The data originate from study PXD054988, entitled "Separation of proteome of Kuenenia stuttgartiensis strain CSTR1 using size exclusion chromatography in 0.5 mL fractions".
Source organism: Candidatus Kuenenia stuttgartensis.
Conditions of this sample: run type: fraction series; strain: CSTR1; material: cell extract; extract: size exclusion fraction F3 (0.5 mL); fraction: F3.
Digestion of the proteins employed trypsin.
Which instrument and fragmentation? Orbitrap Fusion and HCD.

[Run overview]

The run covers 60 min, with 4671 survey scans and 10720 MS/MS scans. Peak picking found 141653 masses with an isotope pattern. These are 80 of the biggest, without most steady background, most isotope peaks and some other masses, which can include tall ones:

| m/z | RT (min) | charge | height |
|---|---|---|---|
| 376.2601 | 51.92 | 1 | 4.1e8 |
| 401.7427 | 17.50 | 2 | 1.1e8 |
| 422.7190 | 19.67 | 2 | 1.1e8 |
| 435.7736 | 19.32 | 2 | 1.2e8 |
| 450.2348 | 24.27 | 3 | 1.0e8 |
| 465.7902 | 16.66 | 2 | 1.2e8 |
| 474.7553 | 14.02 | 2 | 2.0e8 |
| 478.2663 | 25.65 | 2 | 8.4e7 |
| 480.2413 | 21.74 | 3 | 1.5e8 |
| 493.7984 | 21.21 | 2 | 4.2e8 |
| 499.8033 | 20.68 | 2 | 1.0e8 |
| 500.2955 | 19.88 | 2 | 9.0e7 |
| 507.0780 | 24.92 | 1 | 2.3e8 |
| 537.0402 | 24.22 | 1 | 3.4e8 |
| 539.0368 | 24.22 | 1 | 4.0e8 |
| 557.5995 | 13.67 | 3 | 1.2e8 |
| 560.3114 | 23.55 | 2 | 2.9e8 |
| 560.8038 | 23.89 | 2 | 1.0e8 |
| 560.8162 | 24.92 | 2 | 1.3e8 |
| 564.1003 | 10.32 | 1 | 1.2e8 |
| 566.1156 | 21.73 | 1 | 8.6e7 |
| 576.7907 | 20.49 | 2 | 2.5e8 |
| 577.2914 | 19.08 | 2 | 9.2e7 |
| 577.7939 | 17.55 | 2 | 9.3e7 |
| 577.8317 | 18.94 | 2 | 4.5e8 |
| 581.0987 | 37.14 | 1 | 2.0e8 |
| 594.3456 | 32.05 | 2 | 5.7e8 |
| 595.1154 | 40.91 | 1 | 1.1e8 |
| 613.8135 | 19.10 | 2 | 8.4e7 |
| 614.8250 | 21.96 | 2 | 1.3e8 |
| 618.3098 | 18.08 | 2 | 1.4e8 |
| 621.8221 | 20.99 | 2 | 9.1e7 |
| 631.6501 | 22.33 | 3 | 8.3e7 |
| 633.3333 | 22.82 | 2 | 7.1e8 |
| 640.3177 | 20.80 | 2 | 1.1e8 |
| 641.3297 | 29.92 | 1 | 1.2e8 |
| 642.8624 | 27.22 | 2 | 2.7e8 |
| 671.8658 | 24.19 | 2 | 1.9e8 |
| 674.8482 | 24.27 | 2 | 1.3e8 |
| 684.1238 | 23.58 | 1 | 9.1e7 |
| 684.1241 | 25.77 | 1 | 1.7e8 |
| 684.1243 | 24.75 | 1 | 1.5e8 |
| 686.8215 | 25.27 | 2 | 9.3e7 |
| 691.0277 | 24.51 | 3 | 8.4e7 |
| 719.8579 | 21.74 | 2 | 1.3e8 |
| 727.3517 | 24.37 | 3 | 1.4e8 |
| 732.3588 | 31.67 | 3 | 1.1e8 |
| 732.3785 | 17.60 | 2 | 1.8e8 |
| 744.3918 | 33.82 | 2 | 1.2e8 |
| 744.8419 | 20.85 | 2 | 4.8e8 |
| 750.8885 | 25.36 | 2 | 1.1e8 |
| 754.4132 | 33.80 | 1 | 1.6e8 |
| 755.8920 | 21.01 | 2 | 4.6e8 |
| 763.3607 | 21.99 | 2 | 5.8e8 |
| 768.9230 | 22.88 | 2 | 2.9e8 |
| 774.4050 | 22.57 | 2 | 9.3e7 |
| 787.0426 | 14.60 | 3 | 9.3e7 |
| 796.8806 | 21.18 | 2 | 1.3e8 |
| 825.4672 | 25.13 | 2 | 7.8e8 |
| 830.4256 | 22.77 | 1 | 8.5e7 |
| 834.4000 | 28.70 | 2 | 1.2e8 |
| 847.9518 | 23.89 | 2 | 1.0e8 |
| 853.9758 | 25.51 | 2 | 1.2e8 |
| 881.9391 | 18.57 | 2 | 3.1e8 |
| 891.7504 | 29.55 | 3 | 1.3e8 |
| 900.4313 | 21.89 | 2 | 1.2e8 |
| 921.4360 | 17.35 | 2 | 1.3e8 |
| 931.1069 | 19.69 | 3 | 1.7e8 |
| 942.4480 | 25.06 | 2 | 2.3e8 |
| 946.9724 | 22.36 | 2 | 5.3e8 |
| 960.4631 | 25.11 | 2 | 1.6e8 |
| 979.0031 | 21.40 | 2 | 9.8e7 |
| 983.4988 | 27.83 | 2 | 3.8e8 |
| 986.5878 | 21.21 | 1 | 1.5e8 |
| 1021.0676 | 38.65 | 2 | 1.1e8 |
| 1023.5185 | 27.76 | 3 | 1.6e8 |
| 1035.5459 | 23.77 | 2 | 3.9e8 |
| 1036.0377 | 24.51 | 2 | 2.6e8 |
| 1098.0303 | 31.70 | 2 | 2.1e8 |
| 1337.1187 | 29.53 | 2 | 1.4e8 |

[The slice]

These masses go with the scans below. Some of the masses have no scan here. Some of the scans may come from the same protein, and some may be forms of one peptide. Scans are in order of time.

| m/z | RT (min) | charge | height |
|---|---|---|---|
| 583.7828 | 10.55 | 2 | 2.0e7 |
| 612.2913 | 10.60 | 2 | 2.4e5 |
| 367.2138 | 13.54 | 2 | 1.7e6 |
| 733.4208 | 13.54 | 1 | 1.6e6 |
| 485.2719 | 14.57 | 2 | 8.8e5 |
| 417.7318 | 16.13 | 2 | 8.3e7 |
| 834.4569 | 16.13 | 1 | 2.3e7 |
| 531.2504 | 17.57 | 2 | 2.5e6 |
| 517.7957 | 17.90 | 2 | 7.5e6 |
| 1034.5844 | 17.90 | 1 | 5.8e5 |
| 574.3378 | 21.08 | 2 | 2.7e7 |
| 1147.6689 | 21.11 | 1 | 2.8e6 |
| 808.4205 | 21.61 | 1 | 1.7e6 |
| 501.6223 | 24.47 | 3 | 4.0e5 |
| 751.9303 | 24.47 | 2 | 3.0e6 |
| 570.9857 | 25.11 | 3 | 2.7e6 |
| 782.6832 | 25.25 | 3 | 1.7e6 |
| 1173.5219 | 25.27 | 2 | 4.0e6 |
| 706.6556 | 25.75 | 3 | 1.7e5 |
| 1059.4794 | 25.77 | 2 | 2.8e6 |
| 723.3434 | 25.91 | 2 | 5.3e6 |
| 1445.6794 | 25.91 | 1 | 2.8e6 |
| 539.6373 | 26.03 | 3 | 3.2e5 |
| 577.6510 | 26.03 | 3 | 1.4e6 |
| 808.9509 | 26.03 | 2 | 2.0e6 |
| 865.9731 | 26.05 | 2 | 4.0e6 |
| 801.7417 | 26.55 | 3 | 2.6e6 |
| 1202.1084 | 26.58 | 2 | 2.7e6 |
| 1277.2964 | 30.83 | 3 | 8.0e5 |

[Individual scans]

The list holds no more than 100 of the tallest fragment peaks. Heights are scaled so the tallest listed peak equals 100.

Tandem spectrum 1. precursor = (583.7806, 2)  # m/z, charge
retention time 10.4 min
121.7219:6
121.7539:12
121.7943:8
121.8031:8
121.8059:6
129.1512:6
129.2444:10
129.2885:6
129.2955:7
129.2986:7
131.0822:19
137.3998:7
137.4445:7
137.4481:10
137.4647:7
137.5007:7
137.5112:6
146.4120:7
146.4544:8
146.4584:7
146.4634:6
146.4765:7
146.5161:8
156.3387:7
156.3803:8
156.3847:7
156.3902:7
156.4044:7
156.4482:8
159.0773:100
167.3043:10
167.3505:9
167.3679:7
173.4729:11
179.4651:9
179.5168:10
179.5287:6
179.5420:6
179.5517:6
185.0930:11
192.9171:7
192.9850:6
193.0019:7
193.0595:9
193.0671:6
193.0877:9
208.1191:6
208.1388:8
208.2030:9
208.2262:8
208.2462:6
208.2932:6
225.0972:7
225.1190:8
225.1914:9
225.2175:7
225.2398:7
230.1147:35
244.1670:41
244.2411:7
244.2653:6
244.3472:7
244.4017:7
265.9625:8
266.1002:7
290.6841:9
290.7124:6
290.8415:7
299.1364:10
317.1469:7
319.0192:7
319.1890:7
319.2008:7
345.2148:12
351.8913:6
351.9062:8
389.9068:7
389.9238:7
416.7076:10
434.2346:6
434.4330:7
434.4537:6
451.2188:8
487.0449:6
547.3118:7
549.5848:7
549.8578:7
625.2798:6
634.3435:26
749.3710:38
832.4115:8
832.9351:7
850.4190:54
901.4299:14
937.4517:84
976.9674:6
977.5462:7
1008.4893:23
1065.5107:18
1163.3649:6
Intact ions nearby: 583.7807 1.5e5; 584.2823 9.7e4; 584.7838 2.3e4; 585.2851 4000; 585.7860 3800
Peak annotations:
* 244.1670 = y2 +PK
* 345.2148 = y3 +T
* 547.3118 = y5 +TT
* 634.3435 = y6 +S
* 749.3710 = y7 +D
* 850.4190 = y8 +T
* 937.4517 = y9 +S
* 1008.4893 = y10 +A
* 1065.5107 = y11 +G
* 159.0773 = b2 +TG
* 230.1147 = b3 +A
* 317.1469 = b4 +S
* 832.4115 = y8-H2O
* 416.7076 = y8-H2O²⁺
* 299.1364 = b4-H2O
* 131.0822 = a2
Call: TGASTDSTTTPK
Confidence: very high, 99%
Runners-up: none in contention
From: S-layer protein (KsCSTR_09970, A0A6G7GLF5, Kuenenia stuttgartiensis)

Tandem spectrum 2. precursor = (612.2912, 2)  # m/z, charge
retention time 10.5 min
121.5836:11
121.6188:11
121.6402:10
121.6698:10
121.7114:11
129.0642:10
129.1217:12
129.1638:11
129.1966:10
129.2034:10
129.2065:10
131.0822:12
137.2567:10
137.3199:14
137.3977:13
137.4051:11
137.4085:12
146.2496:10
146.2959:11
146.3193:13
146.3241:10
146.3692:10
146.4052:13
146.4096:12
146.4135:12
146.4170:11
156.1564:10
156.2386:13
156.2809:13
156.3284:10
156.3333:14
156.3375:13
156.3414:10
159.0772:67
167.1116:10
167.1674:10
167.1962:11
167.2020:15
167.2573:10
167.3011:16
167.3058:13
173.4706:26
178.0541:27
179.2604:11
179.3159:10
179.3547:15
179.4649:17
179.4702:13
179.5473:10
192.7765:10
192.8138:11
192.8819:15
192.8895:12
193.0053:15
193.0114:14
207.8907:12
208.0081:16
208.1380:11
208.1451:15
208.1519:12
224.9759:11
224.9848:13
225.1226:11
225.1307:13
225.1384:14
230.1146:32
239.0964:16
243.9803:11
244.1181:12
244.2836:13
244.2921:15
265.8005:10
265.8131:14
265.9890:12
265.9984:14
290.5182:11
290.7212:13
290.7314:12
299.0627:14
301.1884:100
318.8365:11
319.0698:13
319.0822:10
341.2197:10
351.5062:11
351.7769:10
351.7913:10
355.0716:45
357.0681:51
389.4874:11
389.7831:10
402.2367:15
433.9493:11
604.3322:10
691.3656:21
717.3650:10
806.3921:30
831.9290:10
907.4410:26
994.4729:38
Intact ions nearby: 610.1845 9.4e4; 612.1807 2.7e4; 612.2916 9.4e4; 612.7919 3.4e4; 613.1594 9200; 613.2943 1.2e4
Peak annotations: no ion series assigned
Call: no confident match

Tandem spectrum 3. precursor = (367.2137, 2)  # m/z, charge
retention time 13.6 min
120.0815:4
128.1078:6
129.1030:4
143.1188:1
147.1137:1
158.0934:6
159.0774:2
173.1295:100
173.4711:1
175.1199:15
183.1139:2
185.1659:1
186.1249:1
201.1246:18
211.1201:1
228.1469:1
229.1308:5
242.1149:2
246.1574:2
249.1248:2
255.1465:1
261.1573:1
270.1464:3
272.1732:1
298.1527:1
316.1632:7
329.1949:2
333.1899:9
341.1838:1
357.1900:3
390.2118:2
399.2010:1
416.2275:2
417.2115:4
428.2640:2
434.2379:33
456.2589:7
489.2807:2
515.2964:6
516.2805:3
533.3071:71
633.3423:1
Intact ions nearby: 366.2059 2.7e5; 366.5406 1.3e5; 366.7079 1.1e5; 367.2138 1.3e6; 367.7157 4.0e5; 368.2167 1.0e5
Peak annotations:
* 175.1199 = y1 +R
* 246.1574 = y2 +A
* 333.1899 = y3 +S
* 434.2379 = y4 +T
* 533.3071 = y5 +V
* 201.1246 = b2 +SI
* 158.0934 = y1-NH3
* 228.1469 = y2-H2O
* 229.1308 = y2-NH3
* 316.1632 = y3-NH3
* 416.2275 = y4-H2O
* 417.2115 = y4-NH3
* 515.2964 = y5-H2O
* 516.2805 = y5-NH3
* 183.1139 = b2-H2O
* 173.1295 = a2
* 159.0774 = internal-SA
Call: SIVTSAR
Confidence: very high, 99%
Runners-up: none in contention
From: S-layer protein (KsCSTR_09970, A0A6G7GLF5, Kuenenia stuttgartiensis)

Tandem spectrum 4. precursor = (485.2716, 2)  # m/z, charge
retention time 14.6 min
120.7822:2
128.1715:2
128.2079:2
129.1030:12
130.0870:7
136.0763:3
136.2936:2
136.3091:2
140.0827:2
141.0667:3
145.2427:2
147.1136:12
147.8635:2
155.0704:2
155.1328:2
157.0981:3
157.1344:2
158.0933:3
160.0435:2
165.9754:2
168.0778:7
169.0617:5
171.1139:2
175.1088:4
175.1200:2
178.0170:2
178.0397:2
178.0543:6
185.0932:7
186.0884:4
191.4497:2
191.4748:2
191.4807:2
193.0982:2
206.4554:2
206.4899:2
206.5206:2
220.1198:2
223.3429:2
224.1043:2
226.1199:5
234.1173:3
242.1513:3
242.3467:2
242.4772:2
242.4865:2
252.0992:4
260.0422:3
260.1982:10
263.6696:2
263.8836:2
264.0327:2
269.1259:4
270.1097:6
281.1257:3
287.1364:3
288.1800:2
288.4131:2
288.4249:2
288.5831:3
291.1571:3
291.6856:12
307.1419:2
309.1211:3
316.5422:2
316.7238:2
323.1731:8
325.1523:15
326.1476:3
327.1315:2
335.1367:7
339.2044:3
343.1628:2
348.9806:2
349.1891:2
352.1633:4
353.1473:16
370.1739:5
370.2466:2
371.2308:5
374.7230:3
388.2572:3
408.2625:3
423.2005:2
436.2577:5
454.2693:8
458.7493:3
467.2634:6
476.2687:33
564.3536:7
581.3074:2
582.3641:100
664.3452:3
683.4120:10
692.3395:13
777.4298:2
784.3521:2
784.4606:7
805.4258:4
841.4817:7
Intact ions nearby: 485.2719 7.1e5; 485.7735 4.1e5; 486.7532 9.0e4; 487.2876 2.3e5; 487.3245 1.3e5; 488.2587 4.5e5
Peak annotations:
* 147.1136 = y1 +K
* 260.1982 = y2 +L
* 388.2572 = y3 +Q
* 582.3641 = y5 +PP
* 291.6856 = y5²⁺
* 683.4120 = y6 +T
* 784.4606 = y7 +T
* 841.4817 = y8 +G
* 186.0884 = b2 +QG
* 287.1364 = b3 +T
* 129.1030 = y1-H2O
* 130.0870 = y1-NH3
* 370.2466 = y3-H2O
* 371.2308 = y3-NH3
* 168.0778 = b2-H2O
* 169.0617 = b2-NH3
* 269.1259 = b3-H2O
* 270.1097 = b3-NH3
* 370.1739 = b4-H2O
* 692.3395 = b7-H2O
* 805.4258 = b8-H2O
* 158.0933 = a2
* 476.2687 = precursor-H2O²⁺
* 226.1199 = internal-PQ
* 242.1513 = internal-QL
* 323.1731 = internal-PPQ
* 339.2044 = internal-PQL
* 436.2577 = internal-PPQL
Call: QGTTPPQLK
Confidence: very high, 99%
Runners-up: none in contention
From: S-layer protein (KsCSTR_09970, A0A6G7GLF5, Kuenenia stuttgartiensis)

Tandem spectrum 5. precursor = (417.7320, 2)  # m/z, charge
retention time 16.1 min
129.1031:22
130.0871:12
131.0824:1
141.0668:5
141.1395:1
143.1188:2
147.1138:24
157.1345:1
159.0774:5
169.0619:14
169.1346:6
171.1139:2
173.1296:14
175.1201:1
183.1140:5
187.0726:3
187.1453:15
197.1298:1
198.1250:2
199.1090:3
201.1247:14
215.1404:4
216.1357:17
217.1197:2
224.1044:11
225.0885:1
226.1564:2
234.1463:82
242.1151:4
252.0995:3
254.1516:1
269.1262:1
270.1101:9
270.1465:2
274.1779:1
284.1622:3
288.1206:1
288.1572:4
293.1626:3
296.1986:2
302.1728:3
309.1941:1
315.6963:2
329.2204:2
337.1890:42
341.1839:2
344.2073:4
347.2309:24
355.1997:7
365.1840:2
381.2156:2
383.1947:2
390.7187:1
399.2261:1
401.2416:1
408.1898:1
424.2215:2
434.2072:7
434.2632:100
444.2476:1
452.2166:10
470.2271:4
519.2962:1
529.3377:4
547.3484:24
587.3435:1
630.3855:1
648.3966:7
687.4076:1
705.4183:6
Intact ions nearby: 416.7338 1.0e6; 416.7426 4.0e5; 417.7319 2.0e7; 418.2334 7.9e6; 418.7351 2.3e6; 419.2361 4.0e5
Peak annotations:
* 147.1138 = y1 +K
* 234.1463 = y2 +S
* 347.2309 = y3 +L
* 434.2632 = y4 +S
* 547.3484 = y5 +L
* 274.1779 = y5²⁺
* 648.3966 = y6 +T
* 705.4183 = y7 +G
* 187.0726 = b2 +EG
* 288.1206 = b3 +T
* 129.1031 = y1-H2O
* 130.0871 = y1-NH3
* 216.1357 = y2-H2O
* 217.1197 = y2-NH3
* 329.2204 = y3-H2O
* 529.3377 = y5-H2O
* 630.3855 = y6-H2O
* 315.6963 = y6-H2O²⁺
* 687.4076 = y7-H2O
* 344.2073 = y7-H2O²⁺
* 169.0619 = b2-H2O
* 270.1101 = b3-H2O
* 383.1947 = b4-H2O
* 470.2271 = b5-H2O
* 159.0774 = a2
* 173.1296 = internal-LS-CO
* 183.1140 = internal-LS-H2O
* 187.1453 = internal-TL-CO
* 197.1298 = internal-TL-H2O
* 201.1247 = internal-LS
* 215.1404 = internal-TL
* 270.1465 = internal-SLS-H2O
* 284.1622 = internal-TLS-H2O
* 288.1572 = internal-SLS
* 302.1728 = internal-TLS
* 401.2416 = internal-LSLS
Call: EGTLSLSK
Confidence: very high, 99%
Runners-up: none in contention
From: S-layer protein (KsCSTR_09970, A0A6G7GLF5, Kuenenia stuttgartiensis)

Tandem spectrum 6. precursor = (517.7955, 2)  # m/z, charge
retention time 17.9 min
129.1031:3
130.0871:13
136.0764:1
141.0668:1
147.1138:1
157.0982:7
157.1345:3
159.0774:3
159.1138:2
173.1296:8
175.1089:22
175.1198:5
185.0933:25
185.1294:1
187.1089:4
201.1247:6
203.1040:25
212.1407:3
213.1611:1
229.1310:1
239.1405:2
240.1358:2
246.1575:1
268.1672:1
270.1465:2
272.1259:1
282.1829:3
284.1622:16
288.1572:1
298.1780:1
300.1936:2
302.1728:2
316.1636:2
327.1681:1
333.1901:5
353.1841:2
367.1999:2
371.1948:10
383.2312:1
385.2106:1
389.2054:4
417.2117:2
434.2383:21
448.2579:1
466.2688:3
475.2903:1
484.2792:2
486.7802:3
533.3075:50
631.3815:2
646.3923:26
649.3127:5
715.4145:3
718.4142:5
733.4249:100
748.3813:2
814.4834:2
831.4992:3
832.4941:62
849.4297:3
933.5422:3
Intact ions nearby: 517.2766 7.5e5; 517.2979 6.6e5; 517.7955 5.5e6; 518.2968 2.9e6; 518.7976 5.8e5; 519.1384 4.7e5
Relative to scan 3, this peptide measures about 301.16 Da heavier. Shared peaks include scan 3's y1, y2, y3, y4 and y5.
Peak annotations:
* 175.1198 = y1 +R
* 246.1575 = y2 +A
* 333.1901 = y3 +S
* 434.2383 = y4 +T
* 533.3075 = y5 +V
* 646.3923 = y6 +I
* 733.4249 = y7 +S
* 832.4941 = y8 +V
* 933.5422 = y9 +T
* 203.1040 = b2 +TT
* 302.1728 = b3 +V
* 389.2054 = b4 +S
* 229.1310 = y2-NH3
* 316.1636 = y3-NH3
* 417.2117 = y4-NH3
* 715.4145 = y7-H2O
* 814.4834 = y8-H2O
* 185.0933 = b2-H2O
* 284.1622 = b3-H2O
* 371.1948 = b4-H2O
* 484.2792 = b5-H2O
* 175.1089 = a2
* 141.0668 = internal-SA-H2O
* 159.0774 = internal-SA
* 159.1138 = internal-VS-CO
* 173.1296 = internal-TV-CO
* 187.1089 = internal-VS
* 201.1247 = internal-TV
* 213.1611 = internal-IV
* 270.1465 = internal-TVS-H2O
* 282.1829 = internal-VSI-H2O
* 288.1572 = internal-TVS
* 300.1936 = internal-VSI
Call: TTVSIVTSAR
Confidence: very high, 99%
Runners-up: none in contention
From: S-layer protein (KsCSTR_09970, A0A6G7GLF5, Kuenenia stuttgartiensis)

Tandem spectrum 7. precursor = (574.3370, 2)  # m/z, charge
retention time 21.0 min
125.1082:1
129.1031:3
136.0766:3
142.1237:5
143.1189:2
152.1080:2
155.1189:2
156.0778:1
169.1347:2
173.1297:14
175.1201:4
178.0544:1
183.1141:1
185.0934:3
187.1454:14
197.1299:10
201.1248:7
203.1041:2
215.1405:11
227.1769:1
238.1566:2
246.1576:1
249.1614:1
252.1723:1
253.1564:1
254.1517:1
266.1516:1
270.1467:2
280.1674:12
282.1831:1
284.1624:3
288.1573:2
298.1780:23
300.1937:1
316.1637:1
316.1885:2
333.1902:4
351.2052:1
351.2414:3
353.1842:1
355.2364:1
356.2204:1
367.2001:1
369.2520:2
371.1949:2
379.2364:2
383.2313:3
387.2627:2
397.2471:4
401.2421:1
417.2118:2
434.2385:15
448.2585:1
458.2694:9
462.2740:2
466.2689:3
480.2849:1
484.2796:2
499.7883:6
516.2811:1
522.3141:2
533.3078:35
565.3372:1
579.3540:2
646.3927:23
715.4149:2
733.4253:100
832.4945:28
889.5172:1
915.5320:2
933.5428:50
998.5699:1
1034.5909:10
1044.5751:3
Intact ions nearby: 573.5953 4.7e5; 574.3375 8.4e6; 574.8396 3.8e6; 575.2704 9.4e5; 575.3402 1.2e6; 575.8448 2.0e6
Relative to scan 6, this peptide measures about 113.08 Da heavier. The peaks in common include scan 6's y2, y3, y4, y5, y6, y7, y8 and y9. Moved by the same mass: scan 6's b2 to 316.1885 (b3 here).
Peak annotations:
* 175.1201 = y1 +R
* 246.1576 = y2 +A
* 333.1902 = y3 +S
* 434.2385 = y4 +T
* 533.3078 = y5 +V
* 646.3927 = y6 +I
* 733.4253 = y7 +S
* 832.4945 = y8 +V
* 933.5428 = y9 +T
* 1034.5909 = y10 +T
* 215.1405 = b2 +LT
* 316.1885 = b3 +T
* 316.1637 = y3-NH3
* 417.2118 = y4-NH3
* 516.2811 = y5-NH3
* 715.4149 = y7-H2O
* 915.5320 = y9-H2O
* 458.2694 = y9-H2O²⁺
* 197.1299 = b2-H2O
* 298.1780 = b3-H2O
* 397.2471 = b4-H2O
* 484.2796 = b5-H2O
* 187.1454 = a2
* 565.3372 = precursor-H2O²⁺
* 173.1297 = internal-TV-CO
* 183.1141 = internal-TV-H2O
* 185.0934 = internal-TT-H2O
* 201.1248 = internal-TV
* 203.1041 = internal-TT
* 270.1467 = internal-TVS-H2O
* 282.1831 = internal-VSI-H2O
* 288.1573 = internal-TVS
* 300.1937 = internal-VSI
* 401.2421 = internal-TVSI
Call: LTTVSIVTSAR
Confidence: very high, 99%
Runners-up: none in contention
From: S-layer protein (KsCSTR_09970, A0A6G7GLF5, Kuenenia stuttgartiensis)

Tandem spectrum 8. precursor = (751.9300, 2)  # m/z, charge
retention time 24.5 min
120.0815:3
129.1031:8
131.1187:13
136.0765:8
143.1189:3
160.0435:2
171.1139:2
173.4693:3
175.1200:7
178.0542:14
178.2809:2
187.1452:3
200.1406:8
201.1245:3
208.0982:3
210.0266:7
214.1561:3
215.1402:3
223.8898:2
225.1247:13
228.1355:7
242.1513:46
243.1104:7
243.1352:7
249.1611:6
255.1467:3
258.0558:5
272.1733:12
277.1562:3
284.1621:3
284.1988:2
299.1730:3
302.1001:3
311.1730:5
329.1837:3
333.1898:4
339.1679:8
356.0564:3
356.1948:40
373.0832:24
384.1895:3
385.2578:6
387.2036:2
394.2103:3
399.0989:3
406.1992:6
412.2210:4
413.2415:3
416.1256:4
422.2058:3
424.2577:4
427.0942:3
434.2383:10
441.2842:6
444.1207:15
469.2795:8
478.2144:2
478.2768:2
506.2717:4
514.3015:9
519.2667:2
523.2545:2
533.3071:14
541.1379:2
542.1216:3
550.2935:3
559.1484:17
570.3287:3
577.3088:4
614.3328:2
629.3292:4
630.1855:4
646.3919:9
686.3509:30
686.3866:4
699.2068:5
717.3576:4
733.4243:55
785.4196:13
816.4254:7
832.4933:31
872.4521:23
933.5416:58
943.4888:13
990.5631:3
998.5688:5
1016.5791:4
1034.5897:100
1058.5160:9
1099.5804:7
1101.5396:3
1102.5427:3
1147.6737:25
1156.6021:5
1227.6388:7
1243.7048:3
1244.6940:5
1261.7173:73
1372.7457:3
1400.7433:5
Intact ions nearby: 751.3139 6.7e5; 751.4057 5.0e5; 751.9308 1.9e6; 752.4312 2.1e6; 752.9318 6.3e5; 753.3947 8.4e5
Relative to scan 7, this peptide measures about 355.19 Da heavier. The peaks in common include scan 7's y3, y4, y5, y6, y7, y8, y9 and y10. Moved by the same mass: that scan's b2 to 570.3287 (b5 here).
Peak annotations:
* 175.1200 = y1 +R
* 333.1898 = y3 +SA
* 434.2383 = y4 +T
* 533.3071 = y5 +V
* 646.3919 = y6 +I
* 733.4243 = y7 +S
* 832.4933 = y8 +V
* 933.5416 = y9 +T
* 1034.5897 = y10 +T
* 1147.6737 = y11 +L
* 1261.7173 = y12 +N
* 242.1513 = b2 +LQ
* 356.1948 = b3 +N
* 469.2795 = b4 +L
* 570.3287 = b5 +T
* 1016.5791 = y10-H2O
* 1243.7048 = y12-H2O
* 1244.6940 = y12-NH3
* 1372.7457 = y13-NH3
* 686.3866 = y13-H2O²⁺
* 225.1247 = b2-NH3
* 339.1679 = b3-NH3
* 214.1561 = a2
* 441.2842 = a4
* 187.1452 = internal-LT-CO
* 200.1406 = internal-NL-CO
* 201.1245 = internal-TV
* 215.1402 = internal-LT
* 228.1355 = internal-NL
* 243.1104 = internal-QN
* 311.1730 = internal-NLT-H2O
* 329.1837 = internal-NLT
Call: LQNLTTVSIVTSAR
Confidence: very high, 99%
Runners-up: none in contention
From: S-layer protein (KsCSTR_09970, A0A6G7GLF5, Kuenenia stuttgartiensis)

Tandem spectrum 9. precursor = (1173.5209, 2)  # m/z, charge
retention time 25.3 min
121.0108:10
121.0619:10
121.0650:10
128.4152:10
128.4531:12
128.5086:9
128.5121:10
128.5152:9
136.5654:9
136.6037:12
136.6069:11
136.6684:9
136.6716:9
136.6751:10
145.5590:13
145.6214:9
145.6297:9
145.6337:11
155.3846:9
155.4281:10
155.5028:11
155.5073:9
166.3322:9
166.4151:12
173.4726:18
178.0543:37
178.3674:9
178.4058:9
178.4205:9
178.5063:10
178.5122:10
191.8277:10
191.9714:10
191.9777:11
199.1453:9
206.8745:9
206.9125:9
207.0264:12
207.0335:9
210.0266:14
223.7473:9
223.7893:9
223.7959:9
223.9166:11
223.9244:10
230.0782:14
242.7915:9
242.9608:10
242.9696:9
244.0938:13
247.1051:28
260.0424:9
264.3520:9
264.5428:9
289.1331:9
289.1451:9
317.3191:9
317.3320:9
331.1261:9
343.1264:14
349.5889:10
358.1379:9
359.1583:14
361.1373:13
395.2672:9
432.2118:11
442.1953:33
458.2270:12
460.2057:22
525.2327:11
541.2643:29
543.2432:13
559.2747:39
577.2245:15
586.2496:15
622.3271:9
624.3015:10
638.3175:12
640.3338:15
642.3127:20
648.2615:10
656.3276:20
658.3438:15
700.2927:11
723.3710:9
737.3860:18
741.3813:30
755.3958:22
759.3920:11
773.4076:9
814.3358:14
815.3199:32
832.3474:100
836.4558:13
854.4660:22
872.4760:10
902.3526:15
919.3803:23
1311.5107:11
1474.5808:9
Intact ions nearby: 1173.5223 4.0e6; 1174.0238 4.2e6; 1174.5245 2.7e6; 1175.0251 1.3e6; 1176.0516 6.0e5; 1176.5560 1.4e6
Peak annotations:
* 247.1051 = y2 +NN
* 577.2245 = y5 +SNE
* 648.2615 = y6 +A
* 832.3474 = y8 +PS
* 919.3803 = y9 +S
* 1311.5107 = y12 +YND
* 1474.5808 = y13 +Y
* 199.1453 = b2 +VV
* 458.2270 = b5 +SGD
* 559.2747 = b6 +T
* 658.3438 = b7 +V
* 759.3920 = b8 +T
* 872.4760 = b9 +I
* 230.0782 = y2-NH3
* 358.1379 = y3-H2O
* 814.3358 = y8-H2O
* 815.3199 = y8-NH3
* 902.3526 = y9-NH3
* 541.2643 = b6-H2O
* 640.3338 = b7-H2O
* 741.3813 = b8-H2O
* 854.4660 = b9-H2O
* 331.1261 = internal-SNE
* 359.1583 = internal-VSGD
* 361.1373 = internal-SGDT
* 586.2496 = internal-PSASNE
Call: VVSGDTVTIYYNDSPSASNENN
Confidence: very high, 99%
Runners-up: none in contention
From: S-layer protein (KsCSTR_09970, A0A6G7GLF5, Kuenenia stuttgartiensis)

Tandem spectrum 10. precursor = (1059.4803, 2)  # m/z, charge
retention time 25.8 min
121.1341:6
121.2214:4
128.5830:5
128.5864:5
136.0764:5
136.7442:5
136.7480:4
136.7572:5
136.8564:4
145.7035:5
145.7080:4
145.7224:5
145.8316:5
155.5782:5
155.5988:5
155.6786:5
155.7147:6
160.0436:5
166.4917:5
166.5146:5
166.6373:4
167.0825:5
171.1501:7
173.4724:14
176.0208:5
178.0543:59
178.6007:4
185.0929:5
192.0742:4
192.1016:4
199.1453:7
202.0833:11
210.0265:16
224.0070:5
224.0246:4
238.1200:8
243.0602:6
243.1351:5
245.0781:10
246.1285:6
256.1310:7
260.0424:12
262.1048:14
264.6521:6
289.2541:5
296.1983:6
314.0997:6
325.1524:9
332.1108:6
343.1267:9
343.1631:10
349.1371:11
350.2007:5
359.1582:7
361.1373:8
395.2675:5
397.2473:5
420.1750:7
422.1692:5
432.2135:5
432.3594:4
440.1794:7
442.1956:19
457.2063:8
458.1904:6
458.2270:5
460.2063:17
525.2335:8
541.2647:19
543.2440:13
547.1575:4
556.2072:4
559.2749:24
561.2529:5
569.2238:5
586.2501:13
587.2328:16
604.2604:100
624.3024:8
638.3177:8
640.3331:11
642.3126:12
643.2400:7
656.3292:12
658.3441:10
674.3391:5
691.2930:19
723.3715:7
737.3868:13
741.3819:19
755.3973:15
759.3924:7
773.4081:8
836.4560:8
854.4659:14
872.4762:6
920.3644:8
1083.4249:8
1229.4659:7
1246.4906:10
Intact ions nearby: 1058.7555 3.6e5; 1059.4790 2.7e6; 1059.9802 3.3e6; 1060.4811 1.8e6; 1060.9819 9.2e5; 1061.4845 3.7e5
Relative to scan 9, the neutral mass is about 228.08 Da lighter. Shared peaks include scan 9's b2, b5, b6, b7, b8 and b9. Moved by the same mass: scan 9's y5 to 349.1371 (y3 here), y6 to 420.1750 (y4 here), y8 to 604.2604 (y6 here), y9 to 691.2930 (y7 here), y12 to 1083.4249 (y10 here).
Peak annotations:
* 262.1048 = y2 +NE
* 349.1371 = y3 +S
* 420.1750 = y4 +A
* 604.2604 = y6 +PS
* 691.2930 = y7 +S
* 920.3644 = y9 +ND
* 1083.4249 = y10 +Y
* 1246.4906 = y11 +Y
* 199.1453 = b2 +VV
* 458.2270 = b5 +SGD
* 559.2749 = b6 +T
* 658.3441 = b7 +V
* 759.3924 = b8 +T
* 872.4762 = b9 +I
* 245.0781 = y2-NH3
* 332.1108 = y3-NH3
* 586.2501 = y6-H2O
* 587.2328 = y6-NH3
* 1229.4659 = y11-NH3
* 541.2647 = b6-H2O
* 640.3331 = b7-H2O
* 741.3819 = b8-H2O
* 854.4659 = b9-H2O
* 171.1501 = a2
* 238.1200 = internal-PSA-H2O
* 256.1310 = internal-PSA
* 343.1631 = internal-SPSA
* 359.1582 = internal-VSGD
* 361.1373 = internal-SGDT
* 457.2063 = internal-PSASN
* 556.2072 = internal-YYND
* 136.0764 = Imm-Y
Call: VVSGDTVTIYYNDSPSASNE
Confidence: very high, 99%
Runners-up: none in contention
From: S-layer protein (KsCSTR_09970, A0A6G7GLF5, Kuenenia stuttgartiensis)

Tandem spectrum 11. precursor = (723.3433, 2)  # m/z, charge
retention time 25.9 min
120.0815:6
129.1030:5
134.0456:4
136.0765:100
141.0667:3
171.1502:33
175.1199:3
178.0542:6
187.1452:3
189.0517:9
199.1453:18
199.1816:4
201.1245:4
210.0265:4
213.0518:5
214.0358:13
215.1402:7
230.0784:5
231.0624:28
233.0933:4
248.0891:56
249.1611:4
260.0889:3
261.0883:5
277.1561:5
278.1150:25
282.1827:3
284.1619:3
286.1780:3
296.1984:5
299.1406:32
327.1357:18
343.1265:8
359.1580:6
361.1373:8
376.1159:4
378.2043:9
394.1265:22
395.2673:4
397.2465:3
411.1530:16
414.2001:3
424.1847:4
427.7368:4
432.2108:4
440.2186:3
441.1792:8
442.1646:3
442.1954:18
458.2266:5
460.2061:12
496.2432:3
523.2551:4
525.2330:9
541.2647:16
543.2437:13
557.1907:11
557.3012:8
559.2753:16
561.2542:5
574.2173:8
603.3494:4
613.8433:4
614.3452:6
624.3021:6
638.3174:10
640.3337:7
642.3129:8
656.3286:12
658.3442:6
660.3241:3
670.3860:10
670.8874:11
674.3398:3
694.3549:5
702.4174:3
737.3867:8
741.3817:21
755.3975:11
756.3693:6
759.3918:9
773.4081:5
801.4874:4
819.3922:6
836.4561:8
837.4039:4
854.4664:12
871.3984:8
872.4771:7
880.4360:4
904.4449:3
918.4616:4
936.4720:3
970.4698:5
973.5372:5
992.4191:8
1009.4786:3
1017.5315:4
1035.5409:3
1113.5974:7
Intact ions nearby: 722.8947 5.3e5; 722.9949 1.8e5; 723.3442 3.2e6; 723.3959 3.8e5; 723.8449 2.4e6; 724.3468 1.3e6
Against scan 10, the neutral mass is about 672.27 Da lighter. Recurring here: that scan's b2, b5, b6, b7, b8 and b9. Moved by the same mass: scan 10's y9 to 248.0891 (y2 here), y10 to 411.1530 (y3 here), y11 to 574.2173 (y4 here).
Peak annotations:
* 134.0456 = y1 +D
* 248.0891 = y2 +N
* 411.1530 = y3 +Y
* 574.2173 = y4 +Y
* 199.1453 = b2 +VV
* 286.1780 = b3 +S
* 458.2266 = b5 +GD
* 559.2753 = b6 +T
* 658.3442 = b7 +V
* 759.3918 = b8 +T
* 872.4771 = b9 +I
* 1035.5409 = b10 +Y
* 230.0784 = y2-H2O
* 231.0624 = y2-NH3
* 394.1265 = y3-NH3
* 557.1907 = y4-NH3
* 440.2186 = b5-H2O
* 541.2647 = b6-H2O
* 640.3337 = b7-H2O
* 741.3817 = b8-H2O
* 854.4664 = b9-H2O
* 1017.5315 = b10-H2O
* 171.1502 = a2
* 187.1452 = internal-TI-CO
* 201.1245 = internal-TV
* 215.1402 = internal-TI
* 249.1611 = internal-IY-CO
* 260.0889 = internal-SGD
* 277.1561 = internal-IY
* 278.1150 = internal-YN
* 299.1406 = internal-YY-CO
* 327.1357 = internal-YY
* 359.1580 = internal-VSGD
* 361.1373 = internal-SGDT
* 378.2043 = internal-TIY
* 441.1792 = internal-YYN
* 136.0765 = Imm-Y
Call: VVSGDTVTIYYND
Confidence: very high, 99%
Runners-up: none in contention
From: S-layer protein (KsCSTR_09970, A0A6G7GLF5, Kuenenia stuttgartiensis)

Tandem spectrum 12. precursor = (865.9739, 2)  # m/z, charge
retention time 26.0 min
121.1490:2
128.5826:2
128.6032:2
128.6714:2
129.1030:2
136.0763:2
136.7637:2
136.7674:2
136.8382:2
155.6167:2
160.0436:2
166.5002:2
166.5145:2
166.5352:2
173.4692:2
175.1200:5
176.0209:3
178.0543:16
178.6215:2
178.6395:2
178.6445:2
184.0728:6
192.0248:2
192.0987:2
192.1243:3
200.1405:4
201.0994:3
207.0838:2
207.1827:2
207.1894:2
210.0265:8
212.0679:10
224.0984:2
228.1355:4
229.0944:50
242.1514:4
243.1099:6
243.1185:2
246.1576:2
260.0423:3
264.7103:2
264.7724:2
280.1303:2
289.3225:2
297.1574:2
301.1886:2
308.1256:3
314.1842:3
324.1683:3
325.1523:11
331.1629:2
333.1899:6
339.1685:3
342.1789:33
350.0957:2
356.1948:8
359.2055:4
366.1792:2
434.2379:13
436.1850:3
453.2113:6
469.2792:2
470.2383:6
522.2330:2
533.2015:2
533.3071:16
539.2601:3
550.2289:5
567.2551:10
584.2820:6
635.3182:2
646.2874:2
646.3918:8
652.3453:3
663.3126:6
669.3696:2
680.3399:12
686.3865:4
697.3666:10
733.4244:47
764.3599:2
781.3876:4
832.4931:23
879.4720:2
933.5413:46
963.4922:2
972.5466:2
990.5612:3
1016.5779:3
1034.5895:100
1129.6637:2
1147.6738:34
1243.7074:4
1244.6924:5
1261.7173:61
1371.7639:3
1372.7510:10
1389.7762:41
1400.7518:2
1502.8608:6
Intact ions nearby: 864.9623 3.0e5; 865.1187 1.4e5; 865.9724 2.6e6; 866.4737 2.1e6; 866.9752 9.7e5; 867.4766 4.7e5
Against scan 8, this peptide measures about 228.09 Da heavier. The peaks in common include scan 8's y5, y6, y7, y8, y9, y10, y11 and y12. Shifted by that mass: scan 8's b2 to 470.2383 (b4 here), b3 to 584.2820 (b5 here), b4 to 697.3666 (b6 here).
Peak annotations:
* 175.1200 = y1 +R
* 246.1576 = y2 +A
* 333.1899 = y3 +S
* 434.2379 = y4 +T
* 533.3071 = y5 +V
* 646.3918 = y6 +I
* 733.4244 = y7 +S
* 832.4931 = y8 +V
* 933.5413 = y9 +T
* 1034.5895 = y10 +T
* 1147.6738 = y11 +L
* 1261.7173 = y12 +N
* 1389.7762 = y13 +Q
* 1502.8608 = y14 +L
* 229.0944 = b2 +NN
* 342.1789 = b3 +L
* 470.2383 = b4 +Q
* 584.2820 = b5 +N
* 697.3666 = b6 +L
* 1016.5779 = y10-H2O
* 1129.6637 = y11-H2O
* 1243.7074 = y12-H2O
* 1244.6924 = y12-NH3
* 1371.7639 = y13-H2O
* 1372.7510 = y13-NH3
* 686.3865 = y13-H2O²⁺
* 212.0679 = b2-NH3
* 324.1683 = b3-H2O
* 325.1523 = b3-NH3
* 453.2113 = b4-NH3
* 567.2551 = b5-NH3
* 680.3399 = b6-NH3
* 781.3876 = b7-NH3
* 201.0994 = a2
* 314.1842 = a3
* 669.3696 = a6
* 200.1405 = internal-NL-CO
* 228.1355 = internal-NL
* 242.1514 = internal-LQ
* 243.1099 = internal-QN
* 356.1948 = internal-NLQ
* 469.2792 = internal-LQNL
Call: NNLQNLTTVSIVTSAR
Confidence: very high, 99%
Runners-up: none in contention
From: S-layer protein (KsCSTR_09970, A0A6G7GLF5, Kuenenia stuttgartiensis)

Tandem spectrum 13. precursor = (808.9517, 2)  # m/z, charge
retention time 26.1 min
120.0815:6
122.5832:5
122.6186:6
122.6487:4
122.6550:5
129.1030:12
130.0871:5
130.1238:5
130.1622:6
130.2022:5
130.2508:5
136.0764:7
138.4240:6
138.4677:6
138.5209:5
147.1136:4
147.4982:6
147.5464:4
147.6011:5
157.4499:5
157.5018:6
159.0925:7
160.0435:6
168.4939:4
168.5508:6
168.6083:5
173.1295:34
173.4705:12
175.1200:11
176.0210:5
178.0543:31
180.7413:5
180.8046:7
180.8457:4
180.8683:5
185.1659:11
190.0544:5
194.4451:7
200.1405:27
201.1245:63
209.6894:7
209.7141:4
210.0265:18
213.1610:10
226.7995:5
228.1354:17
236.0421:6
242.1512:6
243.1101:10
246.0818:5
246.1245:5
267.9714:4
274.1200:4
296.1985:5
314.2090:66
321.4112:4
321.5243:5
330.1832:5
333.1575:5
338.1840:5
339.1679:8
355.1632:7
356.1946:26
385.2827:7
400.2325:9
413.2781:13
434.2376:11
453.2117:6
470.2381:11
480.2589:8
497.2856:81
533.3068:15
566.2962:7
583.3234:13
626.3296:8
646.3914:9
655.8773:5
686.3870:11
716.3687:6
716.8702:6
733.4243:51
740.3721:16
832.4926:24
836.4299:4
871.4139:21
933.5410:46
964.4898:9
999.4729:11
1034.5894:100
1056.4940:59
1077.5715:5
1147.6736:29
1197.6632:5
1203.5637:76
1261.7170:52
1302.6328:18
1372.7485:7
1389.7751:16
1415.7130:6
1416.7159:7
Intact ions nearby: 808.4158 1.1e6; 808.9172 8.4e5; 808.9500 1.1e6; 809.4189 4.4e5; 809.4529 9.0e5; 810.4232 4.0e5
Relative to scan 8, the neutral mass is about 114.04 Da heavier. Recurring here: scan 8's y5, y6, y7, y8, y9, y10, y11 and y12. Moved by the same mass: that scan's b2 to 356.1946 (b3 here), b3 to 470.2381 (b4 here), b4 to 583.3234 (b5 here).
Peak annotations:
* 175.1200 = y1 +R
* 434.2376 = y4 +TSA
* 533.3068 = y5 +V
* 646.3914 = y6 +I
* 733.4243 = y7 +S
* 832.4926 = y8 +V
* 933.5410 = y9 +T
* 1034.5894 = y10 +T
* 1147.6736 = y11 +L
* 1261.7170 = y12 +N
* 1389.7751 = y13 +Q
* 228.1354 = b2 +NL
* 356.1946 = b3 +Q
* 470.2381 = b4 +N
* 583.3234 = b5 +L
* 1372.7485 = y13-NH3
* 686.3870 = y13-H2O²⁺
* 338.1840 = b3-H2O
* 339.1679 = b3-NH3
* 453.2117 = b4-NH3
* 566.2962 = b5-NH3
* 200.1405 = a2
* 296.1985 = internal-IVT-H2O
* 314.2090 = internal-IVT
Call: NLQNLTTVSIVTSAR
Confidence: very high, 99%
Runners-up: none in contention
From: S-layer protein (KsCSTR_09970, A0A6G7GLF5, Kuenenia stuttgartiensis)

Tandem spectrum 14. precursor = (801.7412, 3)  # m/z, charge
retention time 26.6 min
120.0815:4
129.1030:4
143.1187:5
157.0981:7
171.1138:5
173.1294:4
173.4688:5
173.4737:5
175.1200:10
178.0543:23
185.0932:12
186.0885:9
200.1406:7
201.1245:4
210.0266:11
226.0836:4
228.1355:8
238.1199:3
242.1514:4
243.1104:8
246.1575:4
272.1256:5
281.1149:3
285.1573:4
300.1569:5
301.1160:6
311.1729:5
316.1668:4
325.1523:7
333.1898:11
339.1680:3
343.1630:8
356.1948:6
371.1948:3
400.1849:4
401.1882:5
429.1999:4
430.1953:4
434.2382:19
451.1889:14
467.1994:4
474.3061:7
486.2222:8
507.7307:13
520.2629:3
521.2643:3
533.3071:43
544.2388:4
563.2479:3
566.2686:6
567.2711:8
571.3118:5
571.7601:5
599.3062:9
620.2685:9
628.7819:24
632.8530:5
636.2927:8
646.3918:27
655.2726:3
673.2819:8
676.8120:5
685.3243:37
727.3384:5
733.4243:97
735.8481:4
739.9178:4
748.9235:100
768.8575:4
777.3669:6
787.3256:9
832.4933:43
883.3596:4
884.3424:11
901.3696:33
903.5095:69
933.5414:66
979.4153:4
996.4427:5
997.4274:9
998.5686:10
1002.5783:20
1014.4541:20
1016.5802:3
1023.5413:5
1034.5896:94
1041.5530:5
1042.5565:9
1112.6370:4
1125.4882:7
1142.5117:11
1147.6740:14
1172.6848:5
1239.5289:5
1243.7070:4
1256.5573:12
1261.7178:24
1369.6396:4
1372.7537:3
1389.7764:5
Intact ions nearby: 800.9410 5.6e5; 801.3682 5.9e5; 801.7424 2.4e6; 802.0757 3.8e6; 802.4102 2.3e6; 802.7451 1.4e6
Compared with scan 12, this peptide measures about 672.27 Da heavier. The peaks in common include that scan's y6, y7, y8, y9, y10, y11, y12 and y13. Moved by the same mass: that scan's b2 to 901.3696 (b9 here), b3 to 1014.4541 (b10 here), b4 to 1142.5117 (b11 here), b5 to 1256.5573 (b12 here), b6 to 1369.6396 (b13 here).
Peak annotations:
* 175.1200 = y1 +R
* 246.1575 = y2 +A
* 333.1898 = y3 +S
* 434.2382 = y4 +T
* 533.3071 = y5 +V
* 646.3918 = y6 +I
* 733.4243 = y7 +S
* 832.4933 = y8 +V
* 933.5414 = y9 +T
* 1034.5896 = y10 +T
* 1147.6740 = y11 +L
* 1261.7178 = y12 +N
* 1389.7764 = y13 +Q
* 185.0932 = b2 +SP
* 272.1256 = b3 +S
* 343.1630 = b4 +A
* 430.1953 = b5 +S
* 544.2388 = b6 +N
* 673.2819 = b7 +E
* 787.3256 = b8 +N
* 901.3696 = b9 +N
* 1014.4541 = b10 +L
* 1142.5117 = b11 +Q
* 1256.5573 = b12 +N
* 1369.6396 = b13 +L
* 316.1668 = y3-NH3
* 1016.5802 = y10-H2O
* 1243.7070 = y12-H2O
* 1372.7537 = y13-NH3
* 325.1523 = b4-H2O
* 655.2726 = b7-H2O
* 883.3596 = b9-H2O
* 884.3424 = b9-NH3
* 996.4427 = b10-H2O
* 997.4274 = b10-NH3
* 1125.4882 = b11-NH3
* 1239.5289 = b12-NH3
* 157.0981 = a2
* 173.1294 = internal-TV-CO
* 200.1406 = internal-NL-CO
* 201.1245 = internal-TV
* 228.1355 = internal-NL
* 242.1514 = internal-LQ
* 243.1104 = internal-QN
* 356.1948 = internal-NLQ
Call: SPSASNENNLQNLTTVSIVTSAR
Confidence: very high, 98%
Runners-up: none in contention
From: S-layer protein (KsCSTR_09970, A0A6G7GLF5, Kuenenia stuttgartiensis)

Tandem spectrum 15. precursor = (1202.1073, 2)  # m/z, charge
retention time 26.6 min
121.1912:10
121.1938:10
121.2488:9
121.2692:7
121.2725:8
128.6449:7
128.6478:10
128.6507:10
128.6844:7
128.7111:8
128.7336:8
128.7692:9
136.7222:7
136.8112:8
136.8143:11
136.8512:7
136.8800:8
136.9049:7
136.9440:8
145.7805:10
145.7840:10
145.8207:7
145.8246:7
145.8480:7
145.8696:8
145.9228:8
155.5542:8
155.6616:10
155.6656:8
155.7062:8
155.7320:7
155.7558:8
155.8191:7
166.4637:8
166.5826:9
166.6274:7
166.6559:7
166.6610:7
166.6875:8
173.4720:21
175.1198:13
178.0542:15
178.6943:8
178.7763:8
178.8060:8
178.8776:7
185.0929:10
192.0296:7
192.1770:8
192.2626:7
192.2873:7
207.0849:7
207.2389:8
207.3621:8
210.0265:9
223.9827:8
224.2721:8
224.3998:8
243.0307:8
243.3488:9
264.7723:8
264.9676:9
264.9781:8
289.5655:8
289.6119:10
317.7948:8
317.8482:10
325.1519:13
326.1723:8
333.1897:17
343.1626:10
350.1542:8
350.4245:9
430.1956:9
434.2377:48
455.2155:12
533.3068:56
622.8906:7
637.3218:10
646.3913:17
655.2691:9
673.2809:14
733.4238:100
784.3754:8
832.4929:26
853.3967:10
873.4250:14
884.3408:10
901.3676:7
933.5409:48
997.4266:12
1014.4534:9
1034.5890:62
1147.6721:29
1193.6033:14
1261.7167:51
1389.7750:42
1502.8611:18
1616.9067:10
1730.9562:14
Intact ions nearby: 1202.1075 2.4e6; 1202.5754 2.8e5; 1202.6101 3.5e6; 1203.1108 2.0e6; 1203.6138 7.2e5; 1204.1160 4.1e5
The same neutral mass as scan 14, in a different charge state and at about the same time. The peaks in common include that scan's y6, y7, y8, y9, y10, y11, y12 and y13.
Peak annotations:
* 175.1198 = y1 +R
* 333.1897 = y3 +SA
* 434.2377 = y4 +T
* 533.3068 = y5 +V
* 646.3913 = y6 +I
* 733.4238 = y7 +S
* 832.4929 = y8 +V
* 933.5409 = y9 +T
* 1034.5890 = y10 +T
* 1147.6721 = y11 +L
* 1261.7167 = y12 +N
* 1389.7750 = y13 +Q
* 1502.8611 = y14 +L
* 1616.9067 = y15 +N
* 1730.9562 = y16 +N
* 185.0929 = b2 +SP
* 343.1626 = b4 +SA
* 430.1956 = b5 +S
* 673.2809 = b7 +NE
* 901.3676 = b9 +NN
* 1014.4534 = b10 +L
* 325.1519 = b4-H2O
* 655.2691 = b7-H2O
* 884.3408 = b9-NH3
* 997.4266 = b10-NH3
* 1193.6033 = precursor-NH3²⁺
Call: SPSASNENNLQNLTTVSIVTSAR
Confidence: very high, 99%
Runners-up: none in contention
From: S-layer protein (KsCSTR_09970, A0A6G7GLF5, Kuenenia stuttgartiensis)

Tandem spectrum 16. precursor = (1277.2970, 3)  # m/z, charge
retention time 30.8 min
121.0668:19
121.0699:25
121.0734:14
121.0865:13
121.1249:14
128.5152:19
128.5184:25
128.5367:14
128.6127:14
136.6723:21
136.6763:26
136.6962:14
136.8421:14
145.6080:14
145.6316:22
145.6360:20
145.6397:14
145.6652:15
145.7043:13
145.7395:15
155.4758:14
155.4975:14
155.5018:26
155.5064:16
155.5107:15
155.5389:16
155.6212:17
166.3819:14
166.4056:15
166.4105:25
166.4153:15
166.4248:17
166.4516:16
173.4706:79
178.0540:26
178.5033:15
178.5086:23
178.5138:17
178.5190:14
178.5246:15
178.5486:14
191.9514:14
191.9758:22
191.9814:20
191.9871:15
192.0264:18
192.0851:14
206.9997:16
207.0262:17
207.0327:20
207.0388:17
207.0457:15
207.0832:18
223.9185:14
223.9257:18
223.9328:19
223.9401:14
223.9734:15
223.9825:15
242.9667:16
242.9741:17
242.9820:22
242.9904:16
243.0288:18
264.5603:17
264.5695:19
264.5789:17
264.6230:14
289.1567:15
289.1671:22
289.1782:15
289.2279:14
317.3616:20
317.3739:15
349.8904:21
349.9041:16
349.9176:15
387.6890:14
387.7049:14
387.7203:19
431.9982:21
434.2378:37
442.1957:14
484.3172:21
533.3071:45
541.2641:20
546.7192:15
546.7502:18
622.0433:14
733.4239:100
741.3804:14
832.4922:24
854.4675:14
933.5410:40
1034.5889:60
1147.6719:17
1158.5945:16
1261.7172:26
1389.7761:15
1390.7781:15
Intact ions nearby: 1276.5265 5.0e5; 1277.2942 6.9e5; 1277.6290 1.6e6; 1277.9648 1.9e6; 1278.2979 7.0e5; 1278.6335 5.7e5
Compared with scan 14, this peptide measures about 1426.67 Da heavier. The peaks in common include scan 14's y5, y7, y8, y9, y10, y11, y12 and y13.
Peak annotations:
* 434.2378 = y4
* 533.3071 = y5 +V
* 733.4239 = y7 +SI
* 832.4922 = y8 +V
* 933.5410 = y9 +T
* 1034.5889 = y10 +T
* 1147.6719 = y11 +L
* 1261.7172 = y12 +N
* 1389.7761 = y13 +Q
* 1158.5945 = y22²⁺
* 541.2641 = b6-H2O
* 741.3804 = b8-H2O
* 854.4675 = b9-H2O
* 1390.7781 = y13 isotope
Call: VVSGDTVTIYYNDSPSASNENNLQNLTTVSIVTSAR
Confidence: high, 90%
Runners-up: none in contention
From: S-layer protein (KsCSTR_09970, A0A6G7GLF5, Kuenenia stuttgartiensis)

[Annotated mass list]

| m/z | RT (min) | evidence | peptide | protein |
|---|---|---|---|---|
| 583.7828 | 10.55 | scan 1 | TGASTDSTTTPK | S-layer protein (A0A6G7GLF5) |
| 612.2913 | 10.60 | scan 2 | not assigned | - |
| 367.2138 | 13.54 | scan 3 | SIVTSAR | S-layer protein (A0A6G7GLF5) |
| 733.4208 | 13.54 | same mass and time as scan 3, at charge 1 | SIVTSAR | S-layer protein (A0A6G7GLF5) |
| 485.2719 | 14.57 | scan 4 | QGTTPPQLK | S-layer protein (A0A6G7GLF5) |
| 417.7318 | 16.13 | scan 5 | EGTLSLSK | S-layer protein (A0A6G7GLF5) |
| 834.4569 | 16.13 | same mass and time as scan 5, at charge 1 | EGTLSLSK | S-layer protein (A0A6G7GLF5) |
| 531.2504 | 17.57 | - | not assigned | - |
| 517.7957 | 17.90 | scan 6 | TTVSIVTSAR | S-layer protein (A0A6G7GLF5) |
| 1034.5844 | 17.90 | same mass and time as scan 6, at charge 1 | TTVSIVTSAR | S-layer protein (A0A6G7GLF5) |
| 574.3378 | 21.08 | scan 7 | LTTVSIVTSAR | S-layer protein (A0A6G7GLF5) |
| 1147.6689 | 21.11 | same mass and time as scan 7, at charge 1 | LTTVSIVTSAR | S-layer protein (A0A6G7GLF5) |
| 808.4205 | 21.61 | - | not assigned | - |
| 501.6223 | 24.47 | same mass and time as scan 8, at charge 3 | LQNLTTVSIVTSAR | S-layer protein (A0A6G7GLF5) |
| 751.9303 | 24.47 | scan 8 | LQNLTTVSIVTSAR | S-layer protein (A0A6G7GLF5) |
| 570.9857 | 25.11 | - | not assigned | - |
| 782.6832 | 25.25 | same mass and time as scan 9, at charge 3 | VVSGDTVTIYYNDSPSASNENN | S-layer protein (A0A6G7GLF5) |
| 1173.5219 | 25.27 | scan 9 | VVSGDTVTIYYNDSPSASNENN | S-layer protein (A0A6G7GLF5) |
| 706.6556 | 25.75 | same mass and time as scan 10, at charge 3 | VVSGDTVTIYYNDSPSASNE | S-layer protein (A0A6G7GLF5) |
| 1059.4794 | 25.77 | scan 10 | VVSGDTVTIYYNDSPSASNE | S-layer protein (A0A6G7GLF5) |
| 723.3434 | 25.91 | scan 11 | VVSGDTVTIYYND | S-layer protein (A0A6G7GLF5) |
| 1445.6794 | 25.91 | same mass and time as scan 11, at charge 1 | VVSGDTVTIYYND | S-layer protein (A0A6G7GLF5) |
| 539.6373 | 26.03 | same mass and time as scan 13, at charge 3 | NLQNLTTVSIVTSAR | S-layer protein (A0A6G7GLF5) |
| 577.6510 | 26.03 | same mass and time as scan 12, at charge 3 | NNLQNLTTVSIVTSAR | S-layer protein (A0A6G7GLF5) |
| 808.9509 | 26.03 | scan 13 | NLQNLTTVSIVTSAR | S-layer protein (A0A6G7GLF5) |
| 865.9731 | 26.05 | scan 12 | NNLQNLTTVSIVTSAR | S-layer protein (A0A6G7GLF5) |
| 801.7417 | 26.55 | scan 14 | SPSASNENNLQNLTTVSIVTSAR | S-layer protein (A0A6G7GLF5) |
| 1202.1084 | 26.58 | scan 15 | SPSASNENNLQNLTTVSIVTSAR | S-layer protein (A0A6G7GLF5) |
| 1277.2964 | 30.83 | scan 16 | VVSGDTVTIYYNDSPSASNENNLQNLTTVSIVTSAR | S-layer protein (A0A6G7GLF5) |

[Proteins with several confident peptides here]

- Scans 1, 3, 4, 5, 6, 7, 8, 9, 10, 11, 12, 13, 14, 15 and 16: 14 peptides of S-layer protein (KsCSTR_09970, A0A6G7GLF5, Kuenenia stuttgartiensis). These scans cover residues 983-1035 and 1093-1104 of its 1563 residues.